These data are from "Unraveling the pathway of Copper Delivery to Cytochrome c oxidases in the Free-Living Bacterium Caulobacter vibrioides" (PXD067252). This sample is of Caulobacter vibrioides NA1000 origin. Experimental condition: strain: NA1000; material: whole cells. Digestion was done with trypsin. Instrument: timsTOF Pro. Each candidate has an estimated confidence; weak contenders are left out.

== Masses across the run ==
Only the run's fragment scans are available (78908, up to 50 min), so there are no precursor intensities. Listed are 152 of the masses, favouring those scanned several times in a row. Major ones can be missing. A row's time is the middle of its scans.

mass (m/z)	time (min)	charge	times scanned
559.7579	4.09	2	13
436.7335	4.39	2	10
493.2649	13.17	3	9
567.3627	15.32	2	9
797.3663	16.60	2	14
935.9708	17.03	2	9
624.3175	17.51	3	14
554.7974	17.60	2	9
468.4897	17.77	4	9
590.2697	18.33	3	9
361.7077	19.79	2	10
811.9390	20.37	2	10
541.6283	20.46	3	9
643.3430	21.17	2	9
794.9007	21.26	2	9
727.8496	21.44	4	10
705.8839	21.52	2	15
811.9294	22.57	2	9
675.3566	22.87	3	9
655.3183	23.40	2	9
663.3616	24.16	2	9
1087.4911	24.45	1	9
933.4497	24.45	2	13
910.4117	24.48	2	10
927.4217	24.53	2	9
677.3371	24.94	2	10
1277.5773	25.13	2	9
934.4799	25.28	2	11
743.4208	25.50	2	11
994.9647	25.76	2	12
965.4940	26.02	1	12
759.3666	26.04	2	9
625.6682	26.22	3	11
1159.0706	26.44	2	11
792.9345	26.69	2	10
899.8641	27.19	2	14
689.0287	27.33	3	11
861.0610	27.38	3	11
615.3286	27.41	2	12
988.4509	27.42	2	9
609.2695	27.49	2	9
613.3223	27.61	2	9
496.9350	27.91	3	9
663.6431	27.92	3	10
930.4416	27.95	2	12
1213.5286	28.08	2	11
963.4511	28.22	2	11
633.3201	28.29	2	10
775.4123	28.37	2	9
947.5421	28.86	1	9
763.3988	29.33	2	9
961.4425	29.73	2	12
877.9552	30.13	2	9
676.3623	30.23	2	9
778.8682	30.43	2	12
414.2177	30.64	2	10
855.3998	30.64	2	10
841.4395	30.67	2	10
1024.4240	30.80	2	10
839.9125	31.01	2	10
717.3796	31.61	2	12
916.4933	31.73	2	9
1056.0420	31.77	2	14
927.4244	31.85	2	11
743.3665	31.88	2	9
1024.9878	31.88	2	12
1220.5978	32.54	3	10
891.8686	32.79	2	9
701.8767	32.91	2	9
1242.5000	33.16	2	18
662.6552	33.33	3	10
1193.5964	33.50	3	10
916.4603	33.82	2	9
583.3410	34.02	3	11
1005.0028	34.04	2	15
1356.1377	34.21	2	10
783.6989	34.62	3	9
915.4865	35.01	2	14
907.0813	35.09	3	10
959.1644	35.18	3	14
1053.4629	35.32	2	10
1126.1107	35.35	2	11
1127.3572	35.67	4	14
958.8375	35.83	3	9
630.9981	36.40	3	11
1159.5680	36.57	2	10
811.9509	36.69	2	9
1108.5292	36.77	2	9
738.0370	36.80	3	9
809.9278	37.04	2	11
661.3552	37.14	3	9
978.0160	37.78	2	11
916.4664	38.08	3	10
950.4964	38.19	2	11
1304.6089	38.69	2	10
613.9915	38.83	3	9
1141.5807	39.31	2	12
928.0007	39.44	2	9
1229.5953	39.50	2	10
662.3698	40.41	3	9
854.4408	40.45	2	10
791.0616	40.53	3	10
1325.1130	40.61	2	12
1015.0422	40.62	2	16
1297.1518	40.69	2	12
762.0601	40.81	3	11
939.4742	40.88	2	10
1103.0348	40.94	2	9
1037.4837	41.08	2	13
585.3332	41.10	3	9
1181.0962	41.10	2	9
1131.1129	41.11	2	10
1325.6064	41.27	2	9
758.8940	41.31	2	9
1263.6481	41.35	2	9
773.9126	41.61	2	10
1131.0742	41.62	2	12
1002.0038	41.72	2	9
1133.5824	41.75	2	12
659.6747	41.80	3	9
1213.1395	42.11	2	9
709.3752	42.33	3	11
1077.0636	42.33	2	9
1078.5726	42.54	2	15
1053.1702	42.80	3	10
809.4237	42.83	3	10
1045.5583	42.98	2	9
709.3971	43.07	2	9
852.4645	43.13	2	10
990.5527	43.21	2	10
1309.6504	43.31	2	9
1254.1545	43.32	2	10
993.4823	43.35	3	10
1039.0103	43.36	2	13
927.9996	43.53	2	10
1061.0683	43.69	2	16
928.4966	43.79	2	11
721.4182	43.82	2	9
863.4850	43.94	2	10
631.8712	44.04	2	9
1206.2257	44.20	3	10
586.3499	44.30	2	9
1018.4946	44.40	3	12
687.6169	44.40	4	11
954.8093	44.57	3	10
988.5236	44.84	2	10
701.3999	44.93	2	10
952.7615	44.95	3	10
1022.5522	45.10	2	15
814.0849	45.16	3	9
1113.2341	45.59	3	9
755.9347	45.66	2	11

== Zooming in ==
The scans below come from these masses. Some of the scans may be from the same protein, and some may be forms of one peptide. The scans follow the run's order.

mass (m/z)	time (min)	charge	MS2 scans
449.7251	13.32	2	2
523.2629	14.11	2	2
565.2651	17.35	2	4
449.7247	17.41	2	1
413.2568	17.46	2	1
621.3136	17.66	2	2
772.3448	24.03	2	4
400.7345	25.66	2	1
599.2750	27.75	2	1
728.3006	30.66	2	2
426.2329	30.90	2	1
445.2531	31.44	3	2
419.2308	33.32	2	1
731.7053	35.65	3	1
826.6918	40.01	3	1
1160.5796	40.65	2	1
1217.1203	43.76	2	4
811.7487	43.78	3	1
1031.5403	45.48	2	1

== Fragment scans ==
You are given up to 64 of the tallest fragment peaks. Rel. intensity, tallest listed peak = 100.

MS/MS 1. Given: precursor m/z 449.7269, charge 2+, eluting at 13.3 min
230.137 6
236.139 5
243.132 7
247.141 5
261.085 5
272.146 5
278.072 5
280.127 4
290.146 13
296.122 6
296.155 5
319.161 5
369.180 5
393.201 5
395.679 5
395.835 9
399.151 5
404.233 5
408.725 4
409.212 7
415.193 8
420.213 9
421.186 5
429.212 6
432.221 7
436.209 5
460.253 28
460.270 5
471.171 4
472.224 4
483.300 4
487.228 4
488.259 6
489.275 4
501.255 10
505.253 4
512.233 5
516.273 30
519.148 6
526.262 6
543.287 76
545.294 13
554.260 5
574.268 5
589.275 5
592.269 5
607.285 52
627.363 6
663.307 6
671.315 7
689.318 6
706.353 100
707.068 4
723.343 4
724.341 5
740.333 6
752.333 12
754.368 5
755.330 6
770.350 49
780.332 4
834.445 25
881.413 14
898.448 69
Peak labels:
290.146,y2 +DR
460.253,y4 +GI
607.285,y5 +M[+15.9949]
770.350,y6 +Y
724.341,b6
543.287,y5-CH4SO
589.275,y5-H2O
706.353,y6-CH4SO
752.333,y6-H2O
421.186,b3-H2O
432.221,b4-CH4SO
592.269,b5-NH3
296.155,b5-H2O²⁺
898.448,precursor
Peptide call: KYM[+15.9949]GIDR (99%)

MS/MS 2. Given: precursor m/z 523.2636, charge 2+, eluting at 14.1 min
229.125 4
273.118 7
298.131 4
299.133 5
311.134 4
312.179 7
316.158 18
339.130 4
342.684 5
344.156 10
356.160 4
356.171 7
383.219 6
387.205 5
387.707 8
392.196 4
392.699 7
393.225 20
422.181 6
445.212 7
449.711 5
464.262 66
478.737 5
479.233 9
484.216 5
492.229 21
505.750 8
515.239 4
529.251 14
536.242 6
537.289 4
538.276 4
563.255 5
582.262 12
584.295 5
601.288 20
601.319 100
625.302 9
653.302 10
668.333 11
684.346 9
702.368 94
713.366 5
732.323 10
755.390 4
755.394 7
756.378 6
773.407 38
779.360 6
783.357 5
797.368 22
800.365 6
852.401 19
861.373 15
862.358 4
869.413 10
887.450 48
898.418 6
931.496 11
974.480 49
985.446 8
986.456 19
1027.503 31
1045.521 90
Peak labels:
393.225,y3 +FAR
464.262,y4 +A
601.319,y5 +H
702.368,y6 +T
773.407,y7 +A
387.205,y7²⁺
887.450,y8 +N
974.480,y9 +S
273.118,b3 +ASN
344.156,b4 +A
582.262,b6 +TH
653.302,b7 +A
800.365,b8 +F
229.125,y2-NH3
584.295,y5-NH3
342.684,y6-H2O²⁺
755.394,y7-H2O
756.378,y7-NH3
478.737,y9-H2O²⁺
479.233,y9-NH3²⁺
625.302,a7
1045.521,precursor
356.171,HAF internal
Peptide call: ASNATHAFAR (99%)

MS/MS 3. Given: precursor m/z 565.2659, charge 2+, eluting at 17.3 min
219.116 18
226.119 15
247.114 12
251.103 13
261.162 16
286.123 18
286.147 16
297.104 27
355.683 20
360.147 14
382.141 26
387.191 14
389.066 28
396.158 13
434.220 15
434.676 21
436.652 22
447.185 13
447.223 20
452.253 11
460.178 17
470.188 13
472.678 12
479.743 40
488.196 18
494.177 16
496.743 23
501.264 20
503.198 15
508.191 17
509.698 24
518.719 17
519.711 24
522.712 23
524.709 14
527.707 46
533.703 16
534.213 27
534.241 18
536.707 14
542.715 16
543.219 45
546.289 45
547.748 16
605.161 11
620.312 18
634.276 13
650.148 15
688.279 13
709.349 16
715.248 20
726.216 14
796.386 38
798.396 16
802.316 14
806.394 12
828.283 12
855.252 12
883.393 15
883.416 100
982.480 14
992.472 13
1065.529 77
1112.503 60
Peak labels:
447.223,y4
546.289,y5 +V
709.349,y6 +Y
796.386,y7 +S
883.416,y8 +S
982.480,y9 +V
247.114,b2 +M[+15.9949]V
219.116,a2
Peptide call: M[+15.9949]VSSYVGENK (99%)

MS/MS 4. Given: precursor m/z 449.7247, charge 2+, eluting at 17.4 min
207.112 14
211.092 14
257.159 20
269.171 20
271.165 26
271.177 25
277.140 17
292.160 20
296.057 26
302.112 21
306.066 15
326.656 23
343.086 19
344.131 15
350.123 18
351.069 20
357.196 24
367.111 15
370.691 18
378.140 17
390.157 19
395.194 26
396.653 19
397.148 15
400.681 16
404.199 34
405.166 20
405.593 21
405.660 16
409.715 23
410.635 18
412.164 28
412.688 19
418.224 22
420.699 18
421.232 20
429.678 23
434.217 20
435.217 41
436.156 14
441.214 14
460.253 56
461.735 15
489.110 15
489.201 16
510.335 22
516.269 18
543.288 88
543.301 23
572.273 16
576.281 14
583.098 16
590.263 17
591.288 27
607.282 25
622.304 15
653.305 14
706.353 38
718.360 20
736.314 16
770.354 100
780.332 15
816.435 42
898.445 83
Same precursor as scan 1, but 4 min later. The peaks in common include scan 1's y4, y5 and y6.
Peak labels:
460.253,y4
607.282,y5 +M[+15.9949]
770.354,y6 +Y
543.288,y5-CH4SO
590.263,y5-NH3
706.353,y6-CH4SO
591.288,b5-H2O
441.214,precursor-NH3²⁺
898.445,precursor
Peptide call: KYM[+15.9949]GIDR (90%)

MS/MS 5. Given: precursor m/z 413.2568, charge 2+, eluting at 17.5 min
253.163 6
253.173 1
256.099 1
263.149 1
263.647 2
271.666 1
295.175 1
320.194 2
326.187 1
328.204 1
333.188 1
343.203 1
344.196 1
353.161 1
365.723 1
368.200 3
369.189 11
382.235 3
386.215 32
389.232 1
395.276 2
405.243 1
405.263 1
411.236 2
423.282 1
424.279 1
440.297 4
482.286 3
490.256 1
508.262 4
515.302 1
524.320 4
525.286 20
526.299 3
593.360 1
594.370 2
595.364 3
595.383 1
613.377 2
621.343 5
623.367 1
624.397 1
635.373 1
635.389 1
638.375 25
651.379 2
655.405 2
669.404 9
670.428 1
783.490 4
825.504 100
Peak labels:
386.215,y4
271.666,y5²⁺ +R
655.405,y6 +L
328.204,y6²⁺
440.297,b4
594.370,b6 +PG
369.189,y4-NH3
525.286,y5-NH3
263.149,y5-NH3²⁺
638.375,y6-NH3
825.504,precursor
Peptide call: GLLRPGGR (98%)

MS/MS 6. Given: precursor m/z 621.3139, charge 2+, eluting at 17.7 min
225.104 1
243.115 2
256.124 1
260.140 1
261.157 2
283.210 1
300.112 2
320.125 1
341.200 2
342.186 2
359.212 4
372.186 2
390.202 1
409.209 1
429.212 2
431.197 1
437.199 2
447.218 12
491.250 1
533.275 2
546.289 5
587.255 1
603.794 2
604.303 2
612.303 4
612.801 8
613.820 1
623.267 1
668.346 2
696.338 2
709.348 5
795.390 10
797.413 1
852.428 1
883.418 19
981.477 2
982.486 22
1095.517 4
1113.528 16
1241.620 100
Relative to scan 3, the neutral mass is about 112.10 Da heavier. The peaks in common include scan 3's y4, y5, y6, y8 and y9. Shifted by that mass: scan 3's b2 to 359.212 (b3 here).
Peak labels:
261.157,y2 +NK
390.202,y3 +E
447.218,y4 +G
546.289,y5 +V
709.348,y6 +Y
883.418,y8 +SS
982.486,y9 +V
1113.528,y10 +M
260.140,b2 +KM
359.212,b3 +V
533.275,b5 +SS
696.338,b6 +Y
852.428,b8 +VG
981.477,b9 +E
1095.517,b10 +N
372.186,y3-H2O
243.115,b2-NH3
341.200,b3-H2O
342.186,b3-NH3
429.212,b4-NH3
668.346,a6
612.303,precursor-H2O²⁺
612.801,precursor-NH3²⁺
1241.620,precursor
Peptide call: KMVSSYVGENK (99%)

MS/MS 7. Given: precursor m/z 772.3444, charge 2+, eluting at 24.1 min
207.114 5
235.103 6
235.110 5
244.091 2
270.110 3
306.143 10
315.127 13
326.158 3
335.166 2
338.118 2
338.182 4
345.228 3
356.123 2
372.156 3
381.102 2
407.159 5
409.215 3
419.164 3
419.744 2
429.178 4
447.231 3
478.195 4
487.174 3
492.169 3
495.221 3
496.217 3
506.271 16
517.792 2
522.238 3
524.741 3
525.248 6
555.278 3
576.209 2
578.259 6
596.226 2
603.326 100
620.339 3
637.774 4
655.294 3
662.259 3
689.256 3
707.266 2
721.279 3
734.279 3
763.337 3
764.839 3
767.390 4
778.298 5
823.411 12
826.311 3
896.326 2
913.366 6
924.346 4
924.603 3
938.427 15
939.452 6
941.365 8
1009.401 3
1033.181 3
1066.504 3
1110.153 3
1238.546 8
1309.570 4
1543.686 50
Peak labels: no ion series assigned
Peptide call: unidentified
Seems to contain ions of: YAAGDQNGYPPAYR [z=2] - b3 306.143, y2 338.182, b5 478.195, y4 506.271, y5 603.326, y7 823.411

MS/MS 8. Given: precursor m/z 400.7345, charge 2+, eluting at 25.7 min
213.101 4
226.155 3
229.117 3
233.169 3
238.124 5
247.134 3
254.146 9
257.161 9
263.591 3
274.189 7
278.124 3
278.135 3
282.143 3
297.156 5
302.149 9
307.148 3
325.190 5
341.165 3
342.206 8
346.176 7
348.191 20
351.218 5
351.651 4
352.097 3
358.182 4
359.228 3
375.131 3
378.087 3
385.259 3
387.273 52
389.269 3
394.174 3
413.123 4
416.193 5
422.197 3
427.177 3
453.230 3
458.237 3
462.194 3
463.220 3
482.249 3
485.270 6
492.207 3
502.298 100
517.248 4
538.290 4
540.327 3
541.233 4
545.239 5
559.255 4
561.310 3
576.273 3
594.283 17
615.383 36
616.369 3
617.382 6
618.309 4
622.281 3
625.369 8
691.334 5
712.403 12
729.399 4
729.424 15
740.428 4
Peak labels:
274.189,y2 +VR
387.273,y3 +I
502.298,y4 +D
615.383,y5 +I
729.424,y6 +N
257.161,y2-NH3
485.270,y4-NH3
712.403,y6-NH3
282.143,b3-NH3
229.117,ID internal
Peptide call: ANIDIVR (99%)

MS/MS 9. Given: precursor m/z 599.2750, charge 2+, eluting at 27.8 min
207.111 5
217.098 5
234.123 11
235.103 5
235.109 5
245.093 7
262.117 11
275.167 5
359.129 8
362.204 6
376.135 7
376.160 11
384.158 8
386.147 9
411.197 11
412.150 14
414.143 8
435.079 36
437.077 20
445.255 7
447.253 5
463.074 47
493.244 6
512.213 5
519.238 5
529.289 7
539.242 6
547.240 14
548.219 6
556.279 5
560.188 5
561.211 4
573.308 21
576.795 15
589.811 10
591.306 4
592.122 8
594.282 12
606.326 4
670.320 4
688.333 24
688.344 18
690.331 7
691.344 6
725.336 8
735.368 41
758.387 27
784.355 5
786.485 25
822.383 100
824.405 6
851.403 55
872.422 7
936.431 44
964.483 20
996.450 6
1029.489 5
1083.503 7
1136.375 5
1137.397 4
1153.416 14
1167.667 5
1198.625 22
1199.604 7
Peak labels:
275.167,y3 +AGK
447.253,y5 +AT
594.282,y6 +M[+15.9949]
725.336,y7 +M
822.383,y8 +P
936.431,y9 +N
1083.503,y10 +F
262.117,b2 +NF
376.160,b3 +N
758.387,y8-CH4SO
872.422,y9-CH4SO
245.093,b2-NH3
359.129,b3-NH3
234.123,a2
376.135,PMM[+15.9949] internal
548.219,PMM[+15.9949]AT internal
Peptide call: NFNPMM[+15.9949]ATAGK (90%) / NFNPM[+15.9949]MATAGK (5%)

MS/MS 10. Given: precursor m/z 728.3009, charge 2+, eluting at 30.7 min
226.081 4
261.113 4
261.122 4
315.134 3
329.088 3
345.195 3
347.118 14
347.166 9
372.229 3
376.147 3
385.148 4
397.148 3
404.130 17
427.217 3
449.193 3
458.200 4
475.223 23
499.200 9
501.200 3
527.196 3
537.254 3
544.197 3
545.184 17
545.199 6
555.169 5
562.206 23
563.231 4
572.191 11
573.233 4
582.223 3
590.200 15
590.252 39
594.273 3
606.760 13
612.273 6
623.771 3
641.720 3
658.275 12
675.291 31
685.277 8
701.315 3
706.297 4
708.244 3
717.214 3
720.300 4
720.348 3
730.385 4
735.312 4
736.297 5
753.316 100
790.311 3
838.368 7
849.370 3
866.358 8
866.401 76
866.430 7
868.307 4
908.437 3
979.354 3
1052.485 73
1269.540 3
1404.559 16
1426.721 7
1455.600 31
Peak labels:
347.166,y3 +DGR
475.223,y4 +Q
590.252,y5 +D
753.316,y6 +Y
866.401,y7 +L
1052.485,y8 +W
606.760,y9²⁺ +C[+57.0215]
1269.540,y10 +G
404.130,b4
590.200,b5 +W
866.358,b7 +LY
458.200,y4-NH3
573.233,y5-NH3
735.312,y6-H2O
736.297,y6-NH3
849.370,y7-NH3
226.081,b3-H2O
572.191,b5-H2O
685.277,b6-H2O
562.206,a5
1455.600,precursor
347.118,C[+57.0215]W internal
Peptide call: GEGC[+57.0215]WLYDQDGR (99%)

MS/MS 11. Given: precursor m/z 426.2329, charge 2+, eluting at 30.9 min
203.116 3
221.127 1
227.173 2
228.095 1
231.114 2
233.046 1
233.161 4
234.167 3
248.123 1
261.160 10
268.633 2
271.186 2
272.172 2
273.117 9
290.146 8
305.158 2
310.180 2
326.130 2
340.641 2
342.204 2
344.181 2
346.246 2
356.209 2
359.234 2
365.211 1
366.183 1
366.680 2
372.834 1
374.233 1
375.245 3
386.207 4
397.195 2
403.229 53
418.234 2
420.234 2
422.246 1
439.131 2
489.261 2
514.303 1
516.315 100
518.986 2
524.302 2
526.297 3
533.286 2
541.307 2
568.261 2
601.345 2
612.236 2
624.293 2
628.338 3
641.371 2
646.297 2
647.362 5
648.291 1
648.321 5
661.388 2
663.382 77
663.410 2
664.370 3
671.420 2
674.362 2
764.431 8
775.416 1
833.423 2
Peak labels:
290.146,y2 +DR
403.229,y3 +I
516.315,y4 +L
663.382,y5 +F
764.431,y6 +T
273.117,y2-NH3
386.207,y3-NH3
261.160,FL internal
342.204,LID internal
Peptide call: STFLIDR (99%)

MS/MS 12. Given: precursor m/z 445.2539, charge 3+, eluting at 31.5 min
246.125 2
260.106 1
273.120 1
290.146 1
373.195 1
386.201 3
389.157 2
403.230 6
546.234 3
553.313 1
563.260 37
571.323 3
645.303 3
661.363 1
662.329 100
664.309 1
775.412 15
Peak labels: no ion series assigned
Peptide call: not identified

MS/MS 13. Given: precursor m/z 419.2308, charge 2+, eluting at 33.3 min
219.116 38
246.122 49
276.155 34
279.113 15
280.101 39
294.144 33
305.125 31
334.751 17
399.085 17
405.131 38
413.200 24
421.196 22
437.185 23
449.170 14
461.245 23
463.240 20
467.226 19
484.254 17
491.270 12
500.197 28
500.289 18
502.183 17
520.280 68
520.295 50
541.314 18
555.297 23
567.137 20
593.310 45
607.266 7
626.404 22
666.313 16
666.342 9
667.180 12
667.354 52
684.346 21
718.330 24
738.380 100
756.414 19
Peak labels:
276.155,y2 +EK
520.280,y4 +ML
667.354,y5 +F
738.380,y6 +A
463.240,AFML internal
Peptide call: VAFMLEK (98%)

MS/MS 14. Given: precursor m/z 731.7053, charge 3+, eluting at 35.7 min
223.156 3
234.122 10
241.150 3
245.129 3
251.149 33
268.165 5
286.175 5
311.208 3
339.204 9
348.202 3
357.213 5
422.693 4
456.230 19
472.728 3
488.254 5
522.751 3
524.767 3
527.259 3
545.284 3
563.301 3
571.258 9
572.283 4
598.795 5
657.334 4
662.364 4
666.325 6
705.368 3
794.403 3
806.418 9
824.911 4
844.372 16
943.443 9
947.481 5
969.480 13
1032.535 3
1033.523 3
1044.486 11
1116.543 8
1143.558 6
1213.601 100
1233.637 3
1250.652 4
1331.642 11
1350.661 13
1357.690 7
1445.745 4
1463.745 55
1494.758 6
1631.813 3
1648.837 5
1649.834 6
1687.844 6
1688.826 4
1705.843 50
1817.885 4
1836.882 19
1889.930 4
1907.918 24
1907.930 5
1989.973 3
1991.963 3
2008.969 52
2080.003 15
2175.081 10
Peak labels:
456.230,y4
571.258,y5 +D
844.372,y7 +LC[+57.0215]
422.693,y7²⁺
943.443,y8 +V
1044.486,y9 +T
522.751,y9²⁺
1143.558,y10 +V
572.283,y10²⁺
1357.690,y12 +TI
1494.758,y13 +H
1648.837,y15 +PG
824.911,y15²⁺
1705.843,y16 +G
1836.882,y17 +M
1907.918,y18 +A
2008.969,y19 +T
2080.003,y20 +A
286.175,b3 +LAT
357.213,b4 +A
488.254,b5 +M
1250.652,b13
1631.813,y15-NH3
1687.844,y16-H2O
1688.826,y16-NH3
1889.930,y18-H2O
1991.963,y19-NH3
268.165,b3-H2O
339.204,b4-H2O
527.259,b6-H2O
1032.535,b11-H2O
1649.834,y15 isotope
Peptide call: LATAMGPGHTIVTVLC[+57.0215]DHGSR (99%)
Likely interfering peptide: LHPFYTGVTSWR [z=2] - b2 251.149, b3 348.202, y6 705.368, y7 806.418, y8 969.480, y9 1116.543, y10 1213.601, y11 1350.661

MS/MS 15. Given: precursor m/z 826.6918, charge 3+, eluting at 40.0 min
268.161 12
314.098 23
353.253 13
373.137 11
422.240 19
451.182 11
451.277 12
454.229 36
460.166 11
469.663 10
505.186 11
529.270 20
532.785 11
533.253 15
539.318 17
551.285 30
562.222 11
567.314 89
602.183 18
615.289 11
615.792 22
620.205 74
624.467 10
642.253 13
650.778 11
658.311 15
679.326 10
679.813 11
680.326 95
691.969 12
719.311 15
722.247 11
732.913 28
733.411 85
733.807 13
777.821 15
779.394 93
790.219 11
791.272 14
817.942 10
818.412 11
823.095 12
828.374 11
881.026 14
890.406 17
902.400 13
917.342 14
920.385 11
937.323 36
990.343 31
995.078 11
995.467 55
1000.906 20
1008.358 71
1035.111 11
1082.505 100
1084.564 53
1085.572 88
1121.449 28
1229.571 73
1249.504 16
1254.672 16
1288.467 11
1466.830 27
Peak labels:
422.240,y3 +FQK
551.285,y4 +E
680.326,y5 +E
779.394,y6 +V
995.467,y8 +SE
1082.505,y9 +S
1229.571,y10 +F
615.289,y10²⁺
679.326,y11²⁺ +Q
460.166,b5
620.205,b6 +C[+57.0215]
937.323,b9 +TSE
1008.358,b10 +A
1121.449,b11 +L
1249.504,b12 +Q
314.098,b3-H2O
602.183,b6-H2O
990.343,b10-H2O
451.182,FSSE internal
Peptide call: DDTAGC[+57.0215]TSEALQFSSEVEEFQK (99%)
Likely interfering peptide: DAPIGLPGLSEPETVR [z=2] - b5 454.229, b6 567.314, y10 1084.564, y12 1254.672

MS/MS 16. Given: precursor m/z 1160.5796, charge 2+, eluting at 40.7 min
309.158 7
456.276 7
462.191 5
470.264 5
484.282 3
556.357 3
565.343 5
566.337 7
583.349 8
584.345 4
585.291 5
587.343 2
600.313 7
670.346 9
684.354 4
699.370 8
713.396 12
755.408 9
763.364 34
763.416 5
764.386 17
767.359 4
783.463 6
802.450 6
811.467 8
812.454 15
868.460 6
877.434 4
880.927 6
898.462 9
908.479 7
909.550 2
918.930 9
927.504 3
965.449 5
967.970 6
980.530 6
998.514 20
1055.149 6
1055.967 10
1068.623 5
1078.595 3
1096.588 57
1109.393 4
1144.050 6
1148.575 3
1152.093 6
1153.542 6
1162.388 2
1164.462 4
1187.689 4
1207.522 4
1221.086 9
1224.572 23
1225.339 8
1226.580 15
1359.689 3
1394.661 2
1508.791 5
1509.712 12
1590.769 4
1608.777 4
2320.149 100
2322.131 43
Peak labels:
763.364,y6
877.434,y7 +N
1224.572,y10 +PYS
1394.661,y12 +AV
1509.712,y13 +D
1608.777,y14 +V
918.930,y16²⁺ +VE
484.282,b5
583.349,b6 +V
811.467,b8 +EV
1096.588,b11 +DAV
1207.522,y10-NH3
1590.769,y14-H2O
565.343,b6-H2O
908.479,b9-H2O
1078.595,b11-H2O
783.463,a8
1152.093,precursor-NH3²⁺
2320.149,precursor
Peptide call: LGAELVEVDAVPYSNPDNYVR (80%)

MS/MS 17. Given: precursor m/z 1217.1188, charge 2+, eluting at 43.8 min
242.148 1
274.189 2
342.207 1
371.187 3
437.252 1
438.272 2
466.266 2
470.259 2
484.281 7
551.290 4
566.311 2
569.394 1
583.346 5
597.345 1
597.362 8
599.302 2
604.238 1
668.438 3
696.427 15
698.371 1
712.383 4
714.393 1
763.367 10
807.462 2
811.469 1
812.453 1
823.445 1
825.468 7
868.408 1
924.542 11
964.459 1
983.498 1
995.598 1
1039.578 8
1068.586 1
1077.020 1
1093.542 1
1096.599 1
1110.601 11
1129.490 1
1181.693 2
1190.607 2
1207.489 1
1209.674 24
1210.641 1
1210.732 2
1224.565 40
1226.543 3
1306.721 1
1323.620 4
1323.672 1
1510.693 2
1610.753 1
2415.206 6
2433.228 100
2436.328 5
Peak labels:
274.189,y2 +VR
437.252,y3 +Y
551.290,y4 +N
763.367,y6 +PD
964.459,y8 +SN
1224.565,y10 +PY
1323.620,y11 +V
484.281,b5
597.362,b6 +L
696.427,b7 +V
825.468,b8 +E
924.542,b9 +V
1039.578,b10 +D
1110.601,b11 +A
1209.674,b12 +V
1306.721,b13 +P
466.266,b5-H2O
807.462,b8-H2O
668.438,a7
2433.228,precursor
242.148,LGA internal
Peptide call: LLGAELVEVDAVPYSNPDNYVR (99%)

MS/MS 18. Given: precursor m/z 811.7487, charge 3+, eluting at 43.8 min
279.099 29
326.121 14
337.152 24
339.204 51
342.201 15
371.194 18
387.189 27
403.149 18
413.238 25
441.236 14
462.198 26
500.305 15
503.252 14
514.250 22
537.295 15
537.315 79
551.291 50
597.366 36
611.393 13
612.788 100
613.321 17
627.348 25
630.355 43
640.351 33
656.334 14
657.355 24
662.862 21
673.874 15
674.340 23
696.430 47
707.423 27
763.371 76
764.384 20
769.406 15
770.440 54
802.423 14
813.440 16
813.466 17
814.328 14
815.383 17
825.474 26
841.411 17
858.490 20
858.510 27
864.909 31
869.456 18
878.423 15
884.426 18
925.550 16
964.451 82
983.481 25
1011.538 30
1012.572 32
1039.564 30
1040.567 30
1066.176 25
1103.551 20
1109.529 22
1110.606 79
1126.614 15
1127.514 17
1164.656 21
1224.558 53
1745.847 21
The same neutral mass as scan 17, in a different charge state and at about the same time. Recurring here: scan 17's b7, b8, b10, b11, y4, y6, y8 and y10.
Peak labels:
551.291,y4
763.371,y6 +PD
964.451,y8 +SN
1127.514,y9 +Y
1224.558,y10 +P
612.788,y10²⁺
597.366,b6
696.430,b7 +V
825.474,b8 +E
1039.564,b10 +VD
1110.606,b11 +A
342.201,ELV internal
371.194,LGAE internal
413.238,AELV internal
462.198,PYSN internal
1040.567,b10 isotope
Peptide call: LLGAELVEVDAVPYSNPDNYVR (90%)

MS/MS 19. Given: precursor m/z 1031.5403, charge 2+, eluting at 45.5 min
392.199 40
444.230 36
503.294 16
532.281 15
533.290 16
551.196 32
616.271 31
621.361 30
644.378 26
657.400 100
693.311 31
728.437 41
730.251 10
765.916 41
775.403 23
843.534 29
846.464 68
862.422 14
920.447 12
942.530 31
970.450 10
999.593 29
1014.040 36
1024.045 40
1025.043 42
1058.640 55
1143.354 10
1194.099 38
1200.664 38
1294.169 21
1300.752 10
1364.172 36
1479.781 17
Peak labels:
657.400,y7
728.437,y8 +A
999.593,y11 +GTL
1200.664,y14 +GSG
765.916,y17²⁺ +C[+57.0215]AV
532.281,b5
862.422,b8 +C[+57.0215]AV
444.230,IC[+57.0215]AV internal
Peptide call: VDGFIC[+57.0215]AVGSGGTLAGVAAALR (60%)

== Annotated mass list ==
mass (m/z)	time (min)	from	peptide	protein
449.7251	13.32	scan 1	KYM[+15.9949]GIDR	thioredoxin-dependent peroxiredoxin (A0A0H3CAR2)
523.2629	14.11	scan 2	ASNATHAFAR	ftsW
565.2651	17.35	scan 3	M[+15.9949]VSSYVGENK	Succinyl-CoA:3-ketoacid-coenzyme A transferase subunit A (A0A0H3C5D7)
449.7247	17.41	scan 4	KYM[+15.9949]GIDR	thioredoxin-dependent peroxiredoxin (A0A0H3CAR2)
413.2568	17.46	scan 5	GLLRPGGR	Cysteine synthase (A0A0H3C9I7)
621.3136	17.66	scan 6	KMVSSYVGENK	Succinyl-CoA:3-ketoacid-coenzyme A transferase subunit A (A0A0H3C5D7)
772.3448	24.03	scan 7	unknown	-
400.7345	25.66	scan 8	ANIDIVR	argD1
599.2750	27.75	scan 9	NFNPMM[+15.9949]ATAGK (site uncertain)	Succinyl-CoA:3-ketoacid-coenzyme A transferase subunit A (A0A0H3C5D7)
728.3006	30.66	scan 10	GEGC[+57.0215]WLYDQDGR	argD1
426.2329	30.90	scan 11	STFLIDR	thioredoxin-dependent peroxiredoxin (A0A0H3CAR2)
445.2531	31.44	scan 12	unknown	-
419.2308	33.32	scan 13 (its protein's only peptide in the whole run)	VAFMLEK	TetR-family transcriptional regulator (A0A0H3CBR6) (rests on one peptide)
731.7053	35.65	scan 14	LATAMGPGHTIVTVLC[+57.0215]DHGSR	Cysteine synthase (A0A0H3C9I7)
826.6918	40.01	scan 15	DDTAGC[+57.0215]TSEALQFSSEVEEFQK	thioredoxin-dependent peroxiredoxin (A0A0H3CAR2)
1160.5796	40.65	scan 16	LGAELVEVDAVPYSNPDNYVR (uncertain)	Cysteine synthase (A0A0H3C9I7), if the peptide is right
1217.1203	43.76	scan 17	LLGAELVEVDAVPYSNPDNYVR	Cysteine synthase (A0A0H3C9I7)
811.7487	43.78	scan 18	LLGAELVEVDAVPYSNPDNYVR	Cysteine synthase (A0A0H3C9I7)
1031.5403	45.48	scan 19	VDGFIC[+57.0215]AVGSGGTLAGVAAALR (uncertain)	Cysteine synthase (A0A0H3C9I7), if the peptide is right

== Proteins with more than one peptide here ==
- Scans 1, 4, 11 and 15: 3 peptides of thioredoxin-dependent peroxiredoxin (CCNA_01947, A0A0H3CAR2). These scans cover residues 38-59 and 112-125 of its 153 residues.
- Scans 3, 6 and 9: 3 peptides of Succinyl-CoA:3-ketoacid-coenzyme A transferase subunit A (CCNA_00206, A0A0H3C5D7). These scans cover residues 74-84 and 175-185 of its 236 residues.
- Scans 5, 14, 17 and 18: 3 peptides of Cysteine synthase (CCNA_01493, A0A0H3C9I7). These scans cover residues 59-66, 108-129 and 290-310 of its 332 residues. Scans 16 and 19 may belong here too.
- Scans 8 and 10: 2 peptides of Acetylornithine aminotransferase 1 (argD1, Q9AAL3). These scans cover residues 11-29 of its 392 residues.